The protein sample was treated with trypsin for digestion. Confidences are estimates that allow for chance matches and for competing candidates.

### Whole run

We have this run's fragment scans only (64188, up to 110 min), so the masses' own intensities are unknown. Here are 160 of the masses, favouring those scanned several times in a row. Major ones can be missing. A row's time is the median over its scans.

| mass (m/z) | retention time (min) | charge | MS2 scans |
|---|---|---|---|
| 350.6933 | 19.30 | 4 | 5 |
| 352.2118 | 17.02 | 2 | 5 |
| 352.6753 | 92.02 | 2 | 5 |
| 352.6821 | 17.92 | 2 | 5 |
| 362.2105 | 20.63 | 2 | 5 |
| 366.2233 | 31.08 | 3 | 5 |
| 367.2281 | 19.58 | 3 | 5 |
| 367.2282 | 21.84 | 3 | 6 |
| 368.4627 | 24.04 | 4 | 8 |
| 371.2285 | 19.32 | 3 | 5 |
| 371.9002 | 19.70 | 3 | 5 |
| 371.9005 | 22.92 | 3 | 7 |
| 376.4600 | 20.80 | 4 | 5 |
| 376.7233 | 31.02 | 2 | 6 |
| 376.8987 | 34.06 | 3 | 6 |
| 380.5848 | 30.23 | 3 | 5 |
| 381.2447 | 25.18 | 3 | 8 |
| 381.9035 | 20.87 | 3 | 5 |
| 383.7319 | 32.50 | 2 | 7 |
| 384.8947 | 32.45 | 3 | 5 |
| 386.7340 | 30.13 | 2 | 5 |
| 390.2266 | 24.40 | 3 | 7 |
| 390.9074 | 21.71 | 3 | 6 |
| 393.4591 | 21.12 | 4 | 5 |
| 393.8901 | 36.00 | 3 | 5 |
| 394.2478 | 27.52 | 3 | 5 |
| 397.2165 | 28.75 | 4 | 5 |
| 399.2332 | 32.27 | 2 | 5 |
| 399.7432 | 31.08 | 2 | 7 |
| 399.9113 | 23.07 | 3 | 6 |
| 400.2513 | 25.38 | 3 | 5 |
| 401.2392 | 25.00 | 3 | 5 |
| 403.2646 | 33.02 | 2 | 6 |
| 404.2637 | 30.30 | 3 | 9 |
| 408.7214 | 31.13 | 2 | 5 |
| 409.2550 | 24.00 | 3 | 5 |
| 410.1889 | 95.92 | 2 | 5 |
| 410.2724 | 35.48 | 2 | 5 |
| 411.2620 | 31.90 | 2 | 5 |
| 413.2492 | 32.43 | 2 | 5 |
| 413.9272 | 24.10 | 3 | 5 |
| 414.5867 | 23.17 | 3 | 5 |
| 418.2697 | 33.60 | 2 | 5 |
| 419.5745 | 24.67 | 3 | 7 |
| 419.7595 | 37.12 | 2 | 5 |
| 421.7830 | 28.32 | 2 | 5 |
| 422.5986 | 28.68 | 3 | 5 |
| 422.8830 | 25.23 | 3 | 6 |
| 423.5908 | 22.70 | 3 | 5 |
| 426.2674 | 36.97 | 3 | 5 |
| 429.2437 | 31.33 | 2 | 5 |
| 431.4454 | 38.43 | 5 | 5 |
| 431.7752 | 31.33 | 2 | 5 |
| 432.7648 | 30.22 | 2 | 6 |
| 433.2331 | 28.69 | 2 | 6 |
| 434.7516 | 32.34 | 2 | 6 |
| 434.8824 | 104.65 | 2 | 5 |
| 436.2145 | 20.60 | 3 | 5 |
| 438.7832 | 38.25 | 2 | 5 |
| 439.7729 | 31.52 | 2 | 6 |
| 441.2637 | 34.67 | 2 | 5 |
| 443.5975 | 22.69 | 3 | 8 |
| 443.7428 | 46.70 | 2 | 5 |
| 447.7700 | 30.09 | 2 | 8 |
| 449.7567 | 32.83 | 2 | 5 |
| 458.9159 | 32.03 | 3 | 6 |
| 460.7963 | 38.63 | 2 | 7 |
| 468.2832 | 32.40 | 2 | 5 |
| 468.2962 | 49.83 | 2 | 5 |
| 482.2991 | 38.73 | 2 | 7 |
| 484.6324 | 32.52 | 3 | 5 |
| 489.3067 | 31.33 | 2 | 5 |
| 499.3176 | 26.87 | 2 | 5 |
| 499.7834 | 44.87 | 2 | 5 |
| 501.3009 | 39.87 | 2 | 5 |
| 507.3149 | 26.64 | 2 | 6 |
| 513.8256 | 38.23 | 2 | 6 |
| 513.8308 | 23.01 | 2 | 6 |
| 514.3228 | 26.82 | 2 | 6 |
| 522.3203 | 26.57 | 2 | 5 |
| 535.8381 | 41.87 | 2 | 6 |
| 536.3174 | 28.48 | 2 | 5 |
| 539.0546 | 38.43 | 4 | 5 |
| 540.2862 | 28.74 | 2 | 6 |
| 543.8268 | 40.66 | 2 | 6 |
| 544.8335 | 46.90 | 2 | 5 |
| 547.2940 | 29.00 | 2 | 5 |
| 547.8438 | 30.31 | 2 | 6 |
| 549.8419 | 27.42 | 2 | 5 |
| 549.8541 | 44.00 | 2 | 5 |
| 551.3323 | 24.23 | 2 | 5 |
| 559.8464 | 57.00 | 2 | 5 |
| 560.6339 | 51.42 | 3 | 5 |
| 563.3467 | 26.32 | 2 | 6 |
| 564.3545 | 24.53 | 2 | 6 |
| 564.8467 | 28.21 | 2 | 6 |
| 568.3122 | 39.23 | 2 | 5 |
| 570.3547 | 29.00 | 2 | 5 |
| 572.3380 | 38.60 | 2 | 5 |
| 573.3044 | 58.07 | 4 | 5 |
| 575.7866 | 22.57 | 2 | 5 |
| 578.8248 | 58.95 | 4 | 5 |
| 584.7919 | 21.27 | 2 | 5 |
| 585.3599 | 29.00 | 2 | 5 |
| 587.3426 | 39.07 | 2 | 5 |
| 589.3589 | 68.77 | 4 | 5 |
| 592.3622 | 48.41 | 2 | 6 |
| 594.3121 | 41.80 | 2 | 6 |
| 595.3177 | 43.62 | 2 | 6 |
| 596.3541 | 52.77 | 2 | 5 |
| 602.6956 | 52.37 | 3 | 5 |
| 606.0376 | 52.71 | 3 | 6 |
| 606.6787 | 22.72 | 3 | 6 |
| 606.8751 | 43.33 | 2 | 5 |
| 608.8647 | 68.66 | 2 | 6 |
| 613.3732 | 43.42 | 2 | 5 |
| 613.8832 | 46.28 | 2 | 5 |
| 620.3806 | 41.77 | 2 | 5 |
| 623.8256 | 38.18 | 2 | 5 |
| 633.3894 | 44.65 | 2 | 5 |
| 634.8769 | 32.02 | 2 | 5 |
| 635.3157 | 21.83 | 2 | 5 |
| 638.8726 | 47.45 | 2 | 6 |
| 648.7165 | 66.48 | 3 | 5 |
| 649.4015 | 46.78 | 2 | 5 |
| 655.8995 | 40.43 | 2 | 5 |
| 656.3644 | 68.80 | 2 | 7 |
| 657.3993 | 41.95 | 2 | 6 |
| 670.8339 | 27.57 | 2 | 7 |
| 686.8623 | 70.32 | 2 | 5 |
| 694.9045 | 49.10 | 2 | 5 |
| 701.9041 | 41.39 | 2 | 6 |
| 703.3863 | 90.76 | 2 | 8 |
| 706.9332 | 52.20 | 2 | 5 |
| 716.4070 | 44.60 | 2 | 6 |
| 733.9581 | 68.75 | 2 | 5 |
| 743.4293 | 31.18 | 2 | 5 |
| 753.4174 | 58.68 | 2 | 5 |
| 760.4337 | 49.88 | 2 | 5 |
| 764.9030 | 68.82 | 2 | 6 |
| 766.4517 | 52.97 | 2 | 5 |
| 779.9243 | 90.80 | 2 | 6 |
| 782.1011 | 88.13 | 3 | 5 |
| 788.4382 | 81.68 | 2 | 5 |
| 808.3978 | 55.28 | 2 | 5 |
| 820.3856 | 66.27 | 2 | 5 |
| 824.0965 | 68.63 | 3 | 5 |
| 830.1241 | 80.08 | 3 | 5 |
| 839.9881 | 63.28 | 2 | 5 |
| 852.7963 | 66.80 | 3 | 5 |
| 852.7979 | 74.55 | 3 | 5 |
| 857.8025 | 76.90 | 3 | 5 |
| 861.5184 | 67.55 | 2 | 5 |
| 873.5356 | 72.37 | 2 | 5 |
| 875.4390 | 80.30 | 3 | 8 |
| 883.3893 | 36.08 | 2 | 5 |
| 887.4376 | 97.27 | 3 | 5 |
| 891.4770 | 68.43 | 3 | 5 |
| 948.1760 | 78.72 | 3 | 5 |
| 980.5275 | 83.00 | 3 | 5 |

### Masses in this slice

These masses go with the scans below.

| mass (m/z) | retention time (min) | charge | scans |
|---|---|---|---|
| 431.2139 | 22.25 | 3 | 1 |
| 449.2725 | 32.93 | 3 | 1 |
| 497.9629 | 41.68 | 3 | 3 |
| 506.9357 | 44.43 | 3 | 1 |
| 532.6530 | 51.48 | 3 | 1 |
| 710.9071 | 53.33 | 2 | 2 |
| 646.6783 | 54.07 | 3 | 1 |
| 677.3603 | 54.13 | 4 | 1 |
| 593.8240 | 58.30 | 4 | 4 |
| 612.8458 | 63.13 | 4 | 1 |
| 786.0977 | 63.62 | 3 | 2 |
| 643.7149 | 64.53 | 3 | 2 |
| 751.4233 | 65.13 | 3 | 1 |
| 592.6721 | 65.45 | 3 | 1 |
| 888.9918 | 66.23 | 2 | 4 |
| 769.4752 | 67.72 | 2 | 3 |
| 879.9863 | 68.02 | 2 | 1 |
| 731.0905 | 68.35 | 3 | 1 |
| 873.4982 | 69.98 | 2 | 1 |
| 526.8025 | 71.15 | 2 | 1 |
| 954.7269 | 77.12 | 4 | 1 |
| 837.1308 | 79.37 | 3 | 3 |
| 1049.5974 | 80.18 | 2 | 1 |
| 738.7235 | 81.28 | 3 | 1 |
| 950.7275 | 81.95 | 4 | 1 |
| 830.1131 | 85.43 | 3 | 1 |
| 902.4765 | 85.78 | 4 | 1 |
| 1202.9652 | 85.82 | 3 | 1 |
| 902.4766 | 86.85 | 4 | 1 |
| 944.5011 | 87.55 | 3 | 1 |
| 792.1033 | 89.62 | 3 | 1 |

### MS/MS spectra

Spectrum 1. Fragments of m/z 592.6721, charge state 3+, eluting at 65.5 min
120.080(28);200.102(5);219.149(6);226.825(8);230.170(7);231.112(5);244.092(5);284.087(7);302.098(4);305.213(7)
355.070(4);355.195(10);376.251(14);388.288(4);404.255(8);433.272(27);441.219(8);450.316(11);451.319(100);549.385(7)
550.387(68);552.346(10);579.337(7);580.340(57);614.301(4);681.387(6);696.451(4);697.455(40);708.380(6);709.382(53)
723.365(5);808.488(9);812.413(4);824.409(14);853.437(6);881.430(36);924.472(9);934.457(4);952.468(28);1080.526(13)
Call: [+304.2071]-AGFENGAQFVK[+304.2071] (fairly high)
Peak assignments:
451.319  y1
550.387  y2
697.455  y3
376.251  b1
433.272  b2
580.340  b3
709.382  b4
808.488  y4-17
934.457  b7-17
552.346  a3
681.387  a4
200.102  internal-AQ
244.092  internal-EN
120.080  Imm-F
305.213  cleaved tag

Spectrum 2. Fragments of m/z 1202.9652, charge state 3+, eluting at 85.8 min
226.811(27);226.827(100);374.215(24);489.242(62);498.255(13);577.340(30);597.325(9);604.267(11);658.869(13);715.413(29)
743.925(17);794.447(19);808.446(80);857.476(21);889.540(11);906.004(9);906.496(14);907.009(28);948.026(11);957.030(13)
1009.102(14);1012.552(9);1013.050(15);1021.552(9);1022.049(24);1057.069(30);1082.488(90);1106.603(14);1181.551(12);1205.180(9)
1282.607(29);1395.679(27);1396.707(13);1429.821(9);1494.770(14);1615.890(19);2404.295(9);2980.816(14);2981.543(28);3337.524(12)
Call: [+304.2071]-K[+304.2071]TAEDYLGEPVTEAVITVPAYFN[+0.9840]DAQR (high)
Peak assignments:
374.215  y3
489.242  y4
604.267  y5
1082.488  y9
1181.551  y10
1282.607  y11
1395.679  y12
1494.770  y13
577.340  b5(2+)
658.869  b6(2+)
1429.821  b7
715.413  b7(2+)
743.925  b8(2+)
1615.890  b9
808.446  b9(2+)
957.030  b12(2+)
1021.552  b13(2+)
1057.069  b14(2+)
1106.603  b15(2+)
948.026  b12-18(2+)
1012.552  b13-18(2+)
498.255  internal-PVTEA
597.325  internal-PVTEAV
1013.050  b13-18(2+) 13C

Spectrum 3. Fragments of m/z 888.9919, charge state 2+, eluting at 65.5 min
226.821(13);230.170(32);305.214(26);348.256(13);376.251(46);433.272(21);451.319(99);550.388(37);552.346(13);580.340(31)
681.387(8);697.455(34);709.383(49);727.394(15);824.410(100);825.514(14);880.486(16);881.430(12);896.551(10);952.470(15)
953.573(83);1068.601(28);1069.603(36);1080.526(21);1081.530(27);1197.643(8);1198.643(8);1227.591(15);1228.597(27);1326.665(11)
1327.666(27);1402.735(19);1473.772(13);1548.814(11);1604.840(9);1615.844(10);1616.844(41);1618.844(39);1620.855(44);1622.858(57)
Compared with scan 1, the neutral mass is about 0.97 Da heavier. Recurring here: that scan's b1, b2, b3, b4, y1, y2 and y3.
Call: [+304.2071]-AGFEN[+0.9840]GAQFVK[+304.2071] (high)
Peak assignments:
451.319  y1
550.388  y2
697.455  y3
825.514  y4
896.551  y5
953.573  y6
1068.601  y7
1197.643  y8
376.251  b1
433.272  b2
580.340  b3
709.383  b4
824.410  b5
881.430  b6
952.470  b7
1080.526  b8
1227.591  b9
1326.665  b10
348.256  a1
552.346  a3
681.387  a4
880.486  prec-17(2+)
305.214  cleaved tag
1069.603  y7 13C
1081.530  b8 13C
1198.643  y8 13C

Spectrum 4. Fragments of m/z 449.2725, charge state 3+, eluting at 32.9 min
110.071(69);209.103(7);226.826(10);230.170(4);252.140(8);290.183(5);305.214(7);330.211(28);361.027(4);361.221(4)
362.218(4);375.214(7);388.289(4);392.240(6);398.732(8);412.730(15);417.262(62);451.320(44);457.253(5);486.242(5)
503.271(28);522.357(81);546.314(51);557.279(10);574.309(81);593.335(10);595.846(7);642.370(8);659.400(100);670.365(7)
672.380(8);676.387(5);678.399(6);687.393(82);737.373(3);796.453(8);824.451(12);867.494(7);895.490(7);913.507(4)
Call: RFAQAIHAK[+304.2071] (high)
Peak assignments:
451.320  y1
522.357  y2
330.211  y3(2+)
375.214  b3
503.271  b4
252.140  b4(2+)
574.309  b5
687.393  b6
824.451  b7
412.730  b7(2+)
895.490  b8
486.242  b4-17
557.279  b5-17
670.365  b6-17
546.314  a5
659.400  a6
796.453  a7
867.494  a8
209.103  internal-HA
110.071  Imm-H
305.214  cleaved tag

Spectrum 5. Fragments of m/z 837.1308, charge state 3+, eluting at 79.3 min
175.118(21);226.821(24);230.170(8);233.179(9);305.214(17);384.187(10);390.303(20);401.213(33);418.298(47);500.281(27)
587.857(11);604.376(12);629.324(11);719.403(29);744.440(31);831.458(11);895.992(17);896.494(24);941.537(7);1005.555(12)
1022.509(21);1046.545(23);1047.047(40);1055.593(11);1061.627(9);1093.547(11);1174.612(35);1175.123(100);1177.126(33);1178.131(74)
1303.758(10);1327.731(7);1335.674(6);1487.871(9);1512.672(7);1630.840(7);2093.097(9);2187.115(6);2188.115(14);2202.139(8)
Call: [+304.2071]-IWDSTDALELK[+304.2071]EVPER (high)
Peak assignments:
175.118  y1
401.213  y3
500.281  y4
629.324  y5
1061.627  y6
587.857  y7(2+)
1303.758  y8
1487.871  y10
744.440  y10(2+)
895.992  y13(2+)
1046.545  y15(2+)
418.298  b1
604.376  b2
719.403  b3
1022.509  b6
1093.547  b7
1335.674  b9
1005.555  b12(2+)
384.187  y3-17
390.303  a1
831.458  prec-17(3+)
305.214  cleaved tag
896.494  y13(2+) 13C
1047.047  y15(2+) 13C

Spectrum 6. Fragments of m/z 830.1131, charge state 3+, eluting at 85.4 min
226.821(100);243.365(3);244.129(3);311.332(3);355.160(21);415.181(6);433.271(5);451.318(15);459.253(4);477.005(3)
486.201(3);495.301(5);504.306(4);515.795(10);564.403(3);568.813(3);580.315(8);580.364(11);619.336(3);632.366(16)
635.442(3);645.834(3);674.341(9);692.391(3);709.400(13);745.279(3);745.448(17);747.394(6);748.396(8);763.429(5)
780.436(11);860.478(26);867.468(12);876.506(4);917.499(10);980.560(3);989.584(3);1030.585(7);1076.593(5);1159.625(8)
Call: [+304.2071]-QAQIN[+0.9840]GLEMAFLSAEEK[+304.2071] (high)
Peak assignments:
451.318  y1
580.364  y2
709.400  y3
780.436  y4
867.468  y5
980.560  y6
433.271  b1
504.306  b2
632.366  b3
745.448  b4
860.478  b5
917.499  b6
1030.585  b7
1159.625  b8
415.181  internal-N[+0.9840]GLE

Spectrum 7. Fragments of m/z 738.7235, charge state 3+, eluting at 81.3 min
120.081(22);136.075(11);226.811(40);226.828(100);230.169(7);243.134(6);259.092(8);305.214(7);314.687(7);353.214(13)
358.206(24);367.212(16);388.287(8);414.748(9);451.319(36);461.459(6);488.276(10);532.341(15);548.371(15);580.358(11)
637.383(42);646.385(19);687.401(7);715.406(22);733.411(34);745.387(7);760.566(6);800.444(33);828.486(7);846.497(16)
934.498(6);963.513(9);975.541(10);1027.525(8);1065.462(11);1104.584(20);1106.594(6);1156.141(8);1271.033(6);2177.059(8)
Call: [+304.2071]-GGINSLEEFYYGEK[+304.2071] (high)
Peak assignments:
451.319  y1
580.358  y2
637.383  y3
800.444  y4
963.513  y5
532.341  b3
646.385  b4
733.411  b5
846.497  b6
975.541  b7
1104.584  b8
715.406  b5-18
828.486  b6-18
243.134  internal-LE
259.092  internal-EE
120.081  Imm-F
136.075  Imm-Y
305.214  cleaved tag

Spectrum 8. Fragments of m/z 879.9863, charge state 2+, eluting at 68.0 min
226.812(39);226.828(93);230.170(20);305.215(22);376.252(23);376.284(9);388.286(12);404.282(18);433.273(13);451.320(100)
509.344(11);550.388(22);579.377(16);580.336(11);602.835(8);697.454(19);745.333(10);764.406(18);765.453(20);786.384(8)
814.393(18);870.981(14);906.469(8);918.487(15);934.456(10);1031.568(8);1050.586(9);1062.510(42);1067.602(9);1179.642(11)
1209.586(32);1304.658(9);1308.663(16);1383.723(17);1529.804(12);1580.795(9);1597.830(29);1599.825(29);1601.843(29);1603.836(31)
Compared with scan 1, this peptide measures about 17.04 Da lighter. Shared peaks include scan 1's b1, b2, b3, y1, y2 and y3.
Call: [+304.2071]-AGFEN[-17.0265]GAQFVK[+304.2071] (medium)
Peak assignments:
451.320  y1
550.388  y2
697.454  y3
1050.586  y7
1179.642  y8
1383.723  y10
376.252  b1
433.273  b2
580.336  b3
934.456  b7
1062.510  b8
1209.586  b9
1308.663  b10
906.469  a7
870.981  prec-18(2+)
305.215  cleaved tag

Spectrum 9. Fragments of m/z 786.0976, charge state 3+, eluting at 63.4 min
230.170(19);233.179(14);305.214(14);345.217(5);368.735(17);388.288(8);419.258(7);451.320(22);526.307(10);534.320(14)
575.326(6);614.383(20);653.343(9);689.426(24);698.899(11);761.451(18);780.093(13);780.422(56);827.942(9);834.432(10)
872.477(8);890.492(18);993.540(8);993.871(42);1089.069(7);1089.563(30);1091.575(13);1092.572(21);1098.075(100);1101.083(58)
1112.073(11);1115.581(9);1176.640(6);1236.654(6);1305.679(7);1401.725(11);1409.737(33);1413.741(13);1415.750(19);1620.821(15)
Call: [+304.2071]-RLDMLNEELSDK[+304.2071]ER (fairly high)
Peak assignments:
368.735  y3(2+)
526.307  y6(2+)
834.432  y11(2+)
689.426  b3
345.217  b3(2+)
1176.640  b7
1305.679  b8
653.343  b8(2+)
1620.821  b11
1401.725  b9-17
780.093  prec-18(3+)
780.422  prec-17(3+)
305.214  cleaved tag

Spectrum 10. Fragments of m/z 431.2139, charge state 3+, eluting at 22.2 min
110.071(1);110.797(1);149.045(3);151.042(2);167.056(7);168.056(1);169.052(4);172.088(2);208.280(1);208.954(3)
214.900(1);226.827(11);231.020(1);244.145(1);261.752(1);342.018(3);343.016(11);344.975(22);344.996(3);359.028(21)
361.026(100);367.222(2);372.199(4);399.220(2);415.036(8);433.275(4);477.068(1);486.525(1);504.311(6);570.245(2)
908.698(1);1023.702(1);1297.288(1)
Call: no confident match

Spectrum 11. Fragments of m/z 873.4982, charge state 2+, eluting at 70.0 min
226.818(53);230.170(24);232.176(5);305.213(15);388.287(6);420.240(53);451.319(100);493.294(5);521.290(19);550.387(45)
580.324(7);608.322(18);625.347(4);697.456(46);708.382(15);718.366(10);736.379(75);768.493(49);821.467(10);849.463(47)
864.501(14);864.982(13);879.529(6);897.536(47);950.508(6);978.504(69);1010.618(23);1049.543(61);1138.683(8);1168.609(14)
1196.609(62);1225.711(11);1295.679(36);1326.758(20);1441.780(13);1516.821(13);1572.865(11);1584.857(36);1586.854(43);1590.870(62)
Call: [+304.2071]-DTSQIEAFVK[+304.2071] (high)
Peak assignments:
451.319  y1
550.387  y2
697.456  y3
768.493  y4
897.536  y5
1010.618  y6
1138.683  y7
1225.711  y8
1326.758  y9
420.240  b1
521.290  b2
608.322  b3
736.379  b4
849.463  b5
978.504  b6
1049.543  b7
1196.609  b8
1295.679  b9
879.529  y5-18
718.366  b4-18
493.294  a2
580.324  a3
708.382  a4
821.467  a5
950.508  a6
1168.609  a8
864.501  prec-18(2+)
864.982  prec-17(2+)
305.213  cleaved tag

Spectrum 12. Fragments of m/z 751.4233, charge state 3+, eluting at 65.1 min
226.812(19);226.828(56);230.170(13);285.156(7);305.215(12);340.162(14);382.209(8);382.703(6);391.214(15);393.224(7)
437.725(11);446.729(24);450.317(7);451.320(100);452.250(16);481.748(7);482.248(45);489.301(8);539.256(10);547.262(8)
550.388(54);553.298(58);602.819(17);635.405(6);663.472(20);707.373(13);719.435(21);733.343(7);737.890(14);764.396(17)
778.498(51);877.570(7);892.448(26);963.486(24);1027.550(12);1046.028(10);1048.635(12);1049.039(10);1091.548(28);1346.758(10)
Call: [+304.2071]-M[+15.9949]TPGGQAQIGNVDLVK[+304.2071] (high)
Peak assignments:
451.320  y1
550.388  y2
663.472  y3
778.498  y4
877.570  y5
1048.635  y7
452.250  b1
553.298  b2
707.373  b4
764.396  b5
892.448  b6
963.486  b7
1091.548  b8
489.301  b2-64
1027.550  b8-64
285.156  internal-IGN
340.162  internal-PGGQ
539.256  internal-PGGQAQ
305.215  cleaved tag

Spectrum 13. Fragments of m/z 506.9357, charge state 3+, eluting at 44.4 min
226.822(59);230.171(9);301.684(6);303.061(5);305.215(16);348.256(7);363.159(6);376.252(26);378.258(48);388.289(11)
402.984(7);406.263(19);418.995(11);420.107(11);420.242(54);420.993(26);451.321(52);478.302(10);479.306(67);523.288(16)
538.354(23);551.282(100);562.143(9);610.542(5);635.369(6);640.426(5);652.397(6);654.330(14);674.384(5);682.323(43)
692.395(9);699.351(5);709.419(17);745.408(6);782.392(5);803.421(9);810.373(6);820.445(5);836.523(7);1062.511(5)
Call: [+304.2071]-DMMQGNSK[+304.2071] (high)
Peak assignments:
451.321  y1
538.354  y2
652.397  y3
709.419  y4
420.242  b1
551.282  b2
682.323  b3
635.369  y3-17
692.395  y4-17
820.445  y5-17
523.288  a2
654.330  a3
305.215  cleaved tag

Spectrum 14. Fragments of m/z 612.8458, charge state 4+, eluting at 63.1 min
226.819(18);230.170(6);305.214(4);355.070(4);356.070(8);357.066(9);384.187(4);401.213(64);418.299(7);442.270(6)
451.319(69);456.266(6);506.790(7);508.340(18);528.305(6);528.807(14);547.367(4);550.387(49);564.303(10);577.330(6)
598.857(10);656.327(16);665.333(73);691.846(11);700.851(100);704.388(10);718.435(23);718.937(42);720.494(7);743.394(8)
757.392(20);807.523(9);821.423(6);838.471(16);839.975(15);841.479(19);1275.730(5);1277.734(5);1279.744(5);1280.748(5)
Call: [+304.2071]-IAVEGHTDSDAIQSGLVK[+304.2071] (high)
Peak assignments:
451.319  y1
550.387  y2
720.494  y4
807.523  y5
418.299  b1
456.266  b6(2+)
506.790  b7(2+)
564.303  b8(2+)
665.333  b10(2+)
700.851  b11(2+)
757.392  b12(2+)
821.423  b13(2+)
656.327  b10-18(2+)
691.846  b11-18(2+)
305.214  cleaved tag

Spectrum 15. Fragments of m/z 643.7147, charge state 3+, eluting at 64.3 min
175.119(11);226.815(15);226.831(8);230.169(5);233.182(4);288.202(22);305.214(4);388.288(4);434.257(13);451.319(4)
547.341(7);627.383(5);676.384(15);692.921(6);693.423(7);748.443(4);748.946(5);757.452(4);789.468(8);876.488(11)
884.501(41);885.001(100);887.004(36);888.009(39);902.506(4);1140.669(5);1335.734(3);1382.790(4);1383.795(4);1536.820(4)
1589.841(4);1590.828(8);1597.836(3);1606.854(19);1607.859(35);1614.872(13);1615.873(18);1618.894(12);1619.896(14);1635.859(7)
Call: [+304.2071]-EIEIYK[+304.2071]QELR (high)
Peak assignments:
175.119  y1
288.202  y2
1140.669  y6
627.383  y7(2+)
1382.790  y8
748.443  y9(2+)
434.257  b1
547.341  b2
676.384  b3
789.468  b4
692.921  b6(2+)
305.214  cleaved tag
693.423  b6(2+) 13C
748.946  y9(2+) 13C
1383.795  y8 13C

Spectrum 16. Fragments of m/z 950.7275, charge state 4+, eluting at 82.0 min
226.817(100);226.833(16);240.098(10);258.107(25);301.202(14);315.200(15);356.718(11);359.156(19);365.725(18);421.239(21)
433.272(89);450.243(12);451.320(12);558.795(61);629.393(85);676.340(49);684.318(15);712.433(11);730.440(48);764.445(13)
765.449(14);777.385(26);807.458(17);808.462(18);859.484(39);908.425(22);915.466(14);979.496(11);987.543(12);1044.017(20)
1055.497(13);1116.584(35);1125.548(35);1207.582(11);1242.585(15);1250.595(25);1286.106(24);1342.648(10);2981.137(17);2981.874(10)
Call: [+304.2071]-QPVTEQEIASYYEQNK[+304.2071]NNFMTPEQFR (high)
Peak assignments:
450.243  y3
676.340  y5
777.385  y6
908.425  y7
1055.497  y8
915.466  y12(2+)
979.496  y13(2+)
1044.017  y14(2+)
1125.548  y15(2+)
1250.595  y17(2+)
1286.106  y18(2+)
1342.648  y19(2+)
433.272  b1
629.393  b3
730.440  b4
859.484  b5
987.543  b6
1116.584  b7
712.433  b4-18
240.098  internal-EQ-18
258.107  internal-EQ
359.156  internal-TEQ
684.318  internal-PVTEQE
808.462  internal-K[+304.2071]NNF

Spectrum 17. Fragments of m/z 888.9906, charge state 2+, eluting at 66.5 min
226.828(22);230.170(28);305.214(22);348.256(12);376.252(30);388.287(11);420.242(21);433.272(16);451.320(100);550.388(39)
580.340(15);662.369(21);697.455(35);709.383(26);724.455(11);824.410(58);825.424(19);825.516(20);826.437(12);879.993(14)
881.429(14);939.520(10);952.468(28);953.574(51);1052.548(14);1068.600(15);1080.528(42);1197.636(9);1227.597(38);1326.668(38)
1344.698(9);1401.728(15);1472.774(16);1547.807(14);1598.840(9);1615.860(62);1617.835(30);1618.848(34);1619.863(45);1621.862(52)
The same precursor as scan 3. Shared peaks include that scan's b10, y1, y2, y3, y4, y6, y7 and y8.
Call: [+304.2071]-AGFEN[+0.9840]GAQFVK[+304.2071] (high)
Peak assignments:
451.320  y1
550.388  y2
697.455  y3
825.516  y4
953.574  y6
1068.600  y7
1197.636  y8
1401.728  y10
376.252  b1
433.272  b2
580.340  b3
709.383  b4
824.410  b5
881.429  b6
952.468  b7
1080.528  b8
1227.597  b9
1326.668  b10
348.256  a1
879.993  prec-18(2+)
305.214  cleaved tag

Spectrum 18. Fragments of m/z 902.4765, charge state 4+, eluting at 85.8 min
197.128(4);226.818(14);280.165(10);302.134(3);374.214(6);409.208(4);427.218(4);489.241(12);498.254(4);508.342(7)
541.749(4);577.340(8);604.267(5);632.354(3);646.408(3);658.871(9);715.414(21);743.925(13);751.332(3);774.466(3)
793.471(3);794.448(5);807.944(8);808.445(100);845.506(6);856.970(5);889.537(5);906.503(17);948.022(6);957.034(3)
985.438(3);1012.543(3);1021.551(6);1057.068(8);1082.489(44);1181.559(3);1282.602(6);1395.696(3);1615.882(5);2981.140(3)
Same neutral mass as scan 2, at another charge and at about the same time. The peaks in common include that scan's b14(2+), y3, y4, y5, y9, y10, y11 and y12.
Call: [+304.2071]-K[+304.2071]TAEDYLGEPVTEAVITVPAYFN[+0.9840]DAQR (high)
Peak assignments:
374.214  y3
489.241  y4
604.267  y5
751.332  y6
985.438  y8
1082.489  y9
541.749  y9(2+)
1181.559  y10
1282.602  y11
1395.696  y12
577.340  b5(2+)
658.871  b6(2+)
715.414  b7(2+)
743.925  b8(2+)
1615.882  b9
808.445  b9(2+)
856.970  b10(2+)
906.503  b11(2+)
957.034  b12(2+)
1021.551  b13(2+)
1057.068  b14(2+)
948.022  b12-18(2+)
1012.543  b13-18(2+)
197.128  internal-PV
302.134  internal-TAE
427.218  internal-EPVT
498.254  internal-PVTEA

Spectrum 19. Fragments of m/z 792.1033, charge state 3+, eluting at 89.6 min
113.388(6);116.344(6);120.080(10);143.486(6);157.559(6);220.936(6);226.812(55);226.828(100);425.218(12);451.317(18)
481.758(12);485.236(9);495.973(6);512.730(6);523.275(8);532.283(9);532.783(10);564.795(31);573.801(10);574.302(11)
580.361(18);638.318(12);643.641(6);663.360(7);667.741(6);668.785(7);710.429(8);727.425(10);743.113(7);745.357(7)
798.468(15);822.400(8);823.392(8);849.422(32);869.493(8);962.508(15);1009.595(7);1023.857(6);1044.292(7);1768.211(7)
Call: [+304.2071]-ATADADLTTEVIAAFEK[+304.2071] (high)
Peak assignments:
451.317  y1
580.361  y2
727.425  y3
798.468  y4
869.493  y5
663.360  b4
849.422  b6
962.508  b7
120.080  Imm-F

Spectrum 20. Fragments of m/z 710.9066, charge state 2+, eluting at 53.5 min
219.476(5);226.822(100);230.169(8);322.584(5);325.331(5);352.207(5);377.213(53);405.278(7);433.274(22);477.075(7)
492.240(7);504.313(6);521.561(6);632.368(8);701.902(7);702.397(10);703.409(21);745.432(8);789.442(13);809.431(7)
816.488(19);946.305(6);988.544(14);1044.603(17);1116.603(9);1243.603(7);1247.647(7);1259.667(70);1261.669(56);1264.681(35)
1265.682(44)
Call: [+304.2071]-QAQALLDTTR (high)
Peak assignments:
377.213  y3
492.240  y4
789.442  y7
988.544  y9
433.274  b1
504.313  b2
632.368  b3
703.409  b4
816.488  b5
1044.603  b7
405.278  a1
701.902  prec-18(2+)
702.397  prec-17(2+)

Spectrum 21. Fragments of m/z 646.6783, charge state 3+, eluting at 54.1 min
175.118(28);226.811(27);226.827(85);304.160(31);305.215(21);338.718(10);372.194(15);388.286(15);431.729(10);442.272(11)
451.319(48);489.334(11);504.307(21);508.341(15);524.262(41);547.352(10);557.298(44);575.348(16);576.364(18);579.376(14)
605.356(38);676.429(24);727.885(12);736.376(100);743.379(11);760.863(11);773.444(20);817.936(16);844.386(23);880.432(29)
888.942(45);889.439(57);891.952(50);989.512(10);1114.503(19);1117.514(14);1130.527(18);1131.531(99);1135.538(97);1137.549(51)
Call: [+304.2071]-IASLSDSVSNAREER (fairly high)
Peak assignments:
175.118  y1
304.160  y2
524.262  y9(2+)
760.863  y14(2+)
489.334  b2
576.364  b3
817.936  b13(2+)
844.386  y7-17
305.215  cleaved tag

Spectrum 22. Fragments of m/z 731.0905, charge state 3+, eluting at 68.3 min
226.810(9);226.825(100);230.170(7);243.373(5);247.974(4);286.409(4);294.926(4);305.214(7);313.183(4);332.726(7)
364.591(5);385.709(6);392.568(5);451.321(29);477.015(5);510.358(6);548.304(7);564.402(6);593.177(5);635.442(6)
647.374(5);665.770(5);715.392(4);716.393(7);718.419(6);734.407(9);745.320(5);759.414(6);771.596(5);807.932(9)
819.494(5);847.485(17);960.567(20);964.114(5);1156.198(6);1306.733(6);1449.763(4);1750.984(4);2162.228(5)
Call: [+304.2071]-QDVSLLPENQQALK[+304.2071] (high)
Peak assignments:
451.321  y1
564.402  y2
635.442  y3
548.304  b2
647.374  b3
734.407  b4
847.485  b5
960.567  b6
716.393  b4-18
819.494  a5
305.214  cleaved tag

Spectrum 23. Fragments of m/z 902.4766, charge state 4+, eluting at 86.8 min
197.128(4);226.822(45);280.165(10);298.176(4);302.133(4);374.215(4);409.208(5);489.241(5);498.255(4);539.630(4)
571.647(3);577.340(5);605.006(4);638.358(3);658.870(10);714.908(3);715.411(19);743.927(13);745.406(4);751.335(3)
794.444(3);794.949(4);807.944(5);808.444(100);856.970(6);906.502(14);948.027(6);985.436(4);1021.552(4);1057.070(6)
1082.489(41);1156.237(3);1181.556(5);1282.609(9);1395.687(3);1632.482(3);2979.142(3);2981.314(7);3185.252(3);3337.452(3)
Same precursor as scan 18. The peaks in common include that scan's y3, y4, y6, y8, y9, y10, y11 and y12.
Call: [+304.2071]-K[+304.2071]TAEDYLGEPVTEAVITVPAYFN[+0.9840]DAQR (high)
Peak assignments:
374.215  y3
489.241  y4
751.335  y6
985.436  y8
1082.489  y9
1181.556  y10
1282.609  y11
1395.687  y12
577.340  b5(2+)
658.870  b6(2+)
715.411  b7(2+)
743.927  b8(2+)
808.444  b9(2+)
856.970  b10(2+)
906.502  b11(2+)
1021.552  b13(2+)
1057.070  b14(2+)
948.027  b12-18(2+)
197.128  internal-PV
280.165  internal-PVT-18
298.176  internal-PVT
302.133  internal-TAE
498.255  internal-PVTEA

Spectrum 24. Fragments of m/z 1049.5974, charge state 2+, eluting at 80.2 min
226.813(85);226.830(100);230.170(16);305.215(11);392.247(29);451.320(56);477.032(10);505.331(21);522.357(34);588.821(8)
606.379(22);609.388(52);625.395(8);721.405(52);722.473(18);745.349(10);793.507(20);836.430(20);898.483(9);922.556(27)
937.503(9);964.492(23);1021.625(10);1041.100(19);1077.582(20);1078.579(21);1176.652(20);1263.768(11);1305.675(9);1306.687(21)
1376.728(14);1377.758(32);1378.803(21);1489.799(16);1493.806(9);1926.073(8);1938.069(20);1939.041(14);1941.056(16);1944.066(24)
Call: [+304.2071]-SLTN[+0.9840]DQIVEALSAK[+304.2071] (high)
Peak assignments:
451.320  y1
522.357  y2
609.388  y3
722.473  y4
793.507  y5
922.556  y6
1021.625  y7
392.247  b1
505.331  b2
606.379  b3
721.405  b4
836.430  b5
964.492  b6
1077.582  b7
1176.652  b8
1305.675  b9
1376.728  b10
1489.799  b11
1041.100  prec-17(2+)
305.215  cleaved tag
1078.579  b7 13C

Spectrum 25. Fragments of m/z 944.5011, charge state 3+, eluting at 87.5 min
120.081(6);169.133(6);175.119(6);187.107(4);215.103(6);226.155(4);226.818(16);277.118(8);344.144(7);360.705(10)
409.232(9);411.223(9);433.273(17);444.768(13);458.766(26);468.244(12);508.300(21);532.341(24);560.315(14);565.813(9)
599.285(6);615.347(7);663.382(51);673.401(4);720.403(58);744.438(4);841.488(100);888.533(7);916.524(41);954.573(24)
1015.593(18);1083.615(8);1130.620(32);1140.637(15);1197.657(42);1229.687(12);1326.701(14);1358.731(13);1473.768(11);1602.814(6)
Call: [+304.2071]-QVMGPVVDVEFEGGELPAINSALR (high)
Peak assignments:
175.119  y1
560.315  y5
673.401  y6
744.438  y7
841.488  y8
954.573  y9
1083.615  y10
1140.637  y11
1197.657  y12
1326.701  y13
1473.768  y14
1602.814  y15
433.273  b1
532.341  b2
663.382  b3
720.403  b4
916.524  b6
1015.593  b7
1130.620  b8
1229.687  b9
1358.731  b10
888.533  a6
187.107  internal-VD-28
215.103  internal-VD
277.118  internal-EF
344.144  internal-DVE
411.223  internal-PVVD
120.081  Imm-F

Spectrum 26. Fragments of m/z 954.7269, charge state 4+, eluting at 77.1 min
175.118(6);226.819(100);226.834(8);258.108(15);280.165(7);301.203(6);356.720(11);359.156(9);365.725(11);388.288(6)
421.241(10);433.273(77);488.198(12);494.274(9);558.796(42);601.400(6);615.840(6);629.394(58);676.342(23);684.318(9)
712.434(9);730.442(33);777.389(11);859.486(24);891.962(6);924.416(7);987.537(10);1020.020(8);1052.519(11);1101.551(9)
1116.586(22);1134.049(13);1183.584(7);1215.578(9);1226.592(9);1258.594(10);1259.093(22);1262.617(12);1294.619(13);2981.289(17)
Relative to scan 16, the neutral mass is about 16.00 Da heavier. The peaks in common include that scan's b1, b3, b4, b5, b6, b7, y5 and y6. Shifted by that mass, divided by the ion's charge: that scan's y7 to 924.416, y17(2+) to 1258.594.
Call: [+304.2071]-QPVTEQEIASYYEQNK[+304.2071]NNFM[+15.9949]TPEQFR (fairly high)
Peak assignments:
175.118  y1
676.342  y5
777.389  y6
924.416  y7
1258.594  y17(2+)
433.273  b1
629.394  b3
730.442  b4
859.486  b5
987.537  b6
1116.586  b7
1226.592  y17-64(2+)
712.434  b4-18
601.400  a3
258.108  internal-EQ
359.156  internal-TEQ
488.198  internal-TEQE
684.318  internal-PVTEQE
1259.093  y17(2+) 13C

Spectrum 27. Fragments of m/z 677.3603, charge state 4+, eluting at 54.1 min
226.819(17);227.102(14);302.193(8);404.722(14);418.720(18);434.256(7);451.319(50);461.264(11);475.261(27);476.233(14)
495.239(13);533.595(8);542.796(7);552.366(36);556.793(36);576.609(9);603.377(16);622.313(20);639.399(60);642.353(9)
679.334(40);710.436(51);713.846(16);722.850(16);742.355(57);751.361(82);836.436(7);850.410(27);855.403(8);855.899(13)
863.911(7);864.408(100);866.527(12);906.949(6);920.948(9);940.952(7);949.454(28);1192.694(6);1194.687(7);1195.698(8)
Call: [+304.2071]-EAHGHLYMNSGPEIGVASTK[+304.2071] (high)
Peak assignments:
451.319  y1
552.366  y2
639.399  y3
710.436  y4
866.527  y6
434.256  b1
642.353  b3
836.436  b5
418.720  b5(2+)
475.261  b6(2+)
556.793  b7(2+)
622.313  b8(2+)
679.334  b9(2+)
722.850  b10(2+)
751.361  b11(2+)
533.595  b12(3+)
864.408  b13(2+)
576.609  b13(3+)
920.948  b14(2+)
949.454  b15(2+)
713.846  b10-18(2+)
742.355  b11-18(2+)
855.403  b13-18(2+)
855.899  b13-17(2+)
940.952  b15-17(2+)
227.102  internal-PE

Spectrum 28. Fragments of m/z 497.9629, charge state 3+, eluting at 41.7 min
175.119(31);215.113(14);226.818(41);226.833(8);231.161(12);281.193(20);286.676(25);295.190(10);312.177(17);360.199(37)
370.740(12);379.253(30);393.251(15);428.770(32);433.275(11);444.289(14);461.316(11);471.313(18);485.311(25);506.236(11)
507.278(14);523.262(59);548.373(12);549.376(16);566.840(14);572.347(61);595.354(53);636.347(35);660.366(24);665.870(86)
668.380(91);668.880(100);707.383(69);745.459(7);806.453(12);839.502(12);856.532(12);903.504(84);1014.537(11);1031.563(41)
Call: [+304.2071]-RQPVAIYGAGR (high)
Peak assignments:
175.119  y1
360.199  y4
523.262  y5
636.347  y6
707.383  y7
806.453  y8
903.504  y9
1031.563  y10
461.316  b1
231.161  b1(2+)
295.190  b2(2+)
393.251  b4(2+)
856.532  b5
428.770  b5(2+)
485.311  b6(2+)
566.840  b7(2+)
595.354  b8(2+)
215.113  y2-17
506.236  y5-17
1014.537  y10-17
572.347  b2-17
286.676  b2-17(2+)
839.502  b5-17

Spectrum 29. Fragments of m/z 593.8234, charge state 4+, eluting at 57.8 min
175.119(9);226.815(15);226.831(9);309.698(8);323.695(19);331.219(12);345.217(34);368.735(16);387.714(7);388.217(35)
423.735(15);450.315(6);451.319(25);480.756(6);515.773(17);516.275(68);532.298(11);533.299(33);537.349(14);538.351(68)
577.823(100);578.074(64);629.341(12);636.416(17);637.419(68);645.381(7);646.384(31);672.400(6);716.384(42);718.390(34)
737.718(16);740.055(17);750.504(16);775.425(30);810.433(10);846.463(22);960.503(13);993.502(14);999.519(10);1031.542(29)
Call: [+304.2071]-RLDM[+15.9949]LNEELSDK[+304.2071]ER (fairly high)
Peak assignments:
175.119  y1
368.735  y3(2+)
345.217  b3(2+)
532.298  b6(2+)
672.400  b3-17
577.823  prec-64(4+)
578.074  prec-64(4+) 13C
Another precursor seems to contribute: [+304.2071]-NNIEANAIVSK[+304.2071], charge 3, m/z 594.35; its peaks: y1 451.319, b2 533.299, y2 538.351, y3 637.419, b3 646.384, y4 750.504, b4 775.425, b5 846.463, b6 960.503, b7 1031.542

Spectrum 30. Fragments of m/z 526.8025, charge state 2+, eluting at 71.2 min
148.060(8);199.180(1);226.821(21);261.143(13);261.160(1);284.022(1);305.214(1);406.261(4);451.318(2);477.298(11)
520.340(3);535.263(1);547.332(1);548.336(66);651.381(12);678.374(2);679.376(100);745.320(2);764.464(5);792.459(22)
Call: [+304.2071]-TAAMILE (fairly high)
Peak assignments:
148.060  y1
261.143  y2
406.261  b1
477.298  b2
548.336  b3
679.376  b4
792.459  b5
520.340  a3
651.381  a4
764.464  a5
305.214  cleaved tag

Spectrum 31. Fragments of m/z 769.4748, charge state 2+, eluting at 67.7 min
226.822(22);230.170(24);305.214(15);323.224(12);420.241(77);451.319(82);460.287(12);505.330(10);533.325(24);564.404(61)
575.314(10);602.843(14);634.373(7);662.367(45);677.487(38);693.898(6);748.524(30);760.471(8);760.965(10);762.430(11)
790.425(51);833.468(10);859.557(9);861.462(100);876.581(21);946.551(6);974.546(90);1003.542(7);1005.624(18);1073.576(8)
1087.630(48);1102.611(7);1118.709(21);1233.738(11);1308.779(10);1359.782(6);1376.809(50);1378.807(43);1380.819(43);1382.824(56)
Call: [+304.2071]-DIEQAIIK[+304.2071] (high)
Peak assignments:
451.319  y1
564.404  y2
677.487  y3
748.524  y4
876.581  y5
1005.624  y6
1118.709  y7
420.241  b1
533.325  b2
662.367  b3
790.425  b4
861.462  b5
974.546  b6
1087.630  b7
859.557  y5-17
505.330  a2
634.373  a3
762.430  a4
833.468  a5
946.551  a6
760.471  prec-18(2+)
760.965  prec-17(2+)
305.214  cleaved tag

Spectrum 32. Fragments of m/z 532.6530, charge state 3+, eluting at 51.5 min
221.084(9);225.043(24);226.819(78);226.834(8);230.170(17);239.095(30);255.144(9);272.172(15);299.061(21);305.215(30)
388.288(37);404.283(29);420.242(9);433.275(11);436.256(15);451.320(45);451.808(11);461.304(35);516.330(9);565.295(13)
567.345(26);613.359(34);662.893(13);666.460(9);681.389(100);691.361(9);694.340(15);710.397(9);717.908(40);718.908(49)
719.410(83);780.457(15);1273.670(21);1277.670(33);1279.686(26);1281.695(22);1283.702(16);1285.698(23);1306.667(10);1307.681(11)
Call: [+304.2071]-MEEVK[+304.2071]VPR (fairly high)
Peak assignments:
272.172  y2
451.808  y5(2+)
516.330  y6(2+)
436.256  b1
565.295  b2
694.340  b3
613.359  b5(2+)
662.893  b6(2+)
255.144  y2-17
305.215  cleaved tag

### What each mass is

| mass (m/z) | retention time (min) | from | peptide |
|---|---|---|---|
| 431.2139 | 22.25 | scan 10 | unassigned |
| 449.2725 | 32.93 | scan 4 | RFAQAIHAK[+304.2071] |
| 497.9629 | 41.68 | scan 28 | [+304.2071]-RQPVAIYGAGR |
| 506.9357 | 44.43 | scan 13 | [+304.2071]-DMMQGNSK[+304.2071] |
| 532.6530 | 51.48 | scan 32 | [+304.2071]-MEEVK[+304.2071]VPR |
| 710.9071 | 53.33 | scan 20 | [+304.2071]-QAQALLDTTR |
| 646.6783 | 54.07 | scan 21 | [+304.2071]-IASLSDSVSNAREER |
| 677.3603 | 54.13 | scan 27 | [+304.2071]-EAHGHLYMNSGPEIGVASTK[+304.2071] |
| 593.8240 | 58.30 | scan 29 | [+304.2071]-RLDM[+15.9949]LNEELSDK[+304.2071]ER |
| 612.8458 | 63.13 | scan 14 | [+304.2071]-IAVEGHTDSDAIQSGLVK[+304.2071] |
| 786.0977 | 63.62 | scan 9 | [+304.2071]-RLDMLNEELSDK[+304.2071]ER |
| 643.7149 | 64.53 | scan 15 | [+304.2071]-EIEIYK[+304.2071]QELR |
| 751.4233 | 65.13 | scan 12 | [+304.2071]-M[+15.9949]TPGGQAQIGNVDLVK[+304.2071] |
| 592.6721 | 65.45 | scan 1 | [+304.2071]-AGFENGAQFVK[+304.2071] |
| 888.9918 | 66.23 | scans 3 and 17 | [+304.2071]-AGFEN[+0.9840]GAQFVK[+304.2071] |
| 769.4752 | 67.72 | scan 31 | [+304.2071]-DIEQAIIK[+304.2071] |
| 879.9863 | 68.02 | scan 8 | [+304.2071]-AGFEN[-17.0265]GAQFVK[+304.2071] (uncertain) |
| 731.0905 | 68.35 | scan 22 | [+304.2071]-QDVSLLPENQQALK[+304.2071] |
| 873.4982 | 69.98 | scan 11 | [+304.2071]-DTSQIEAFVK[+304.2071] |
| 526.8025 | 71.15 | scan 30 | [+304.2071]-TAAMILE |
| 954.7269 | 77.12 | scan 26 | [+304.2071]-QPVTEQEIASYYEQNK[+304.2071]NNFM[+15.9949]TPEQFR |
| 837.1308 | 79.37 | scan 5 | [+304.2071]-IWDSTDALELK[+304.2071]EVPER |
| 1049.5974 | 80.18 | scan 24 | [+304.2071]-SLTN[+0.9840]DQIVEALSAK[+304.2071] |
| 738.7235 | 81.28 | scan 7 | [+304.2071]-GGINSLEEFYYGEK[+304.2071] |
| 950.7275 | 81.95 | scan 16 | [+304.2071]-QPVTEQEIASYYEQNK[+304.2071]NNFMTPEQFR |
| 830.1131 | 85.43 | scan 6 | [+304.2071]-QAQIN[+0.9840]GLEMAFLSAEEK[+304.2071] |
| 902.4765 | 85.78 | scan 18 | [+304.2071]-K[+304.2071]TAEDYLGEPVTEAVITVPAYFN[+0.9840]DAQR |
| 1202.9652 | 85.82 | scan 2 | [+304.2071]-K[+304.2071]TAEDYLGEPVTEAVITVPAYFN[+0.9840]DAQR |
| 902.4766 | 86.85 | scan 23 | [+304.2071]-K[+304.2071]TAEDYLGEPVTEAVITVPAYFN[+0.9840]DAQR |
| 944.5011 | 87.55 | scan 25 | [+304.2071]-QVMGPVVDVEFEGGELPAINSALR |
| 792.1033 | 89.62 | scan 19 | [+304.2071]-ATADADLTTEVIAAFEK[+304.2071] |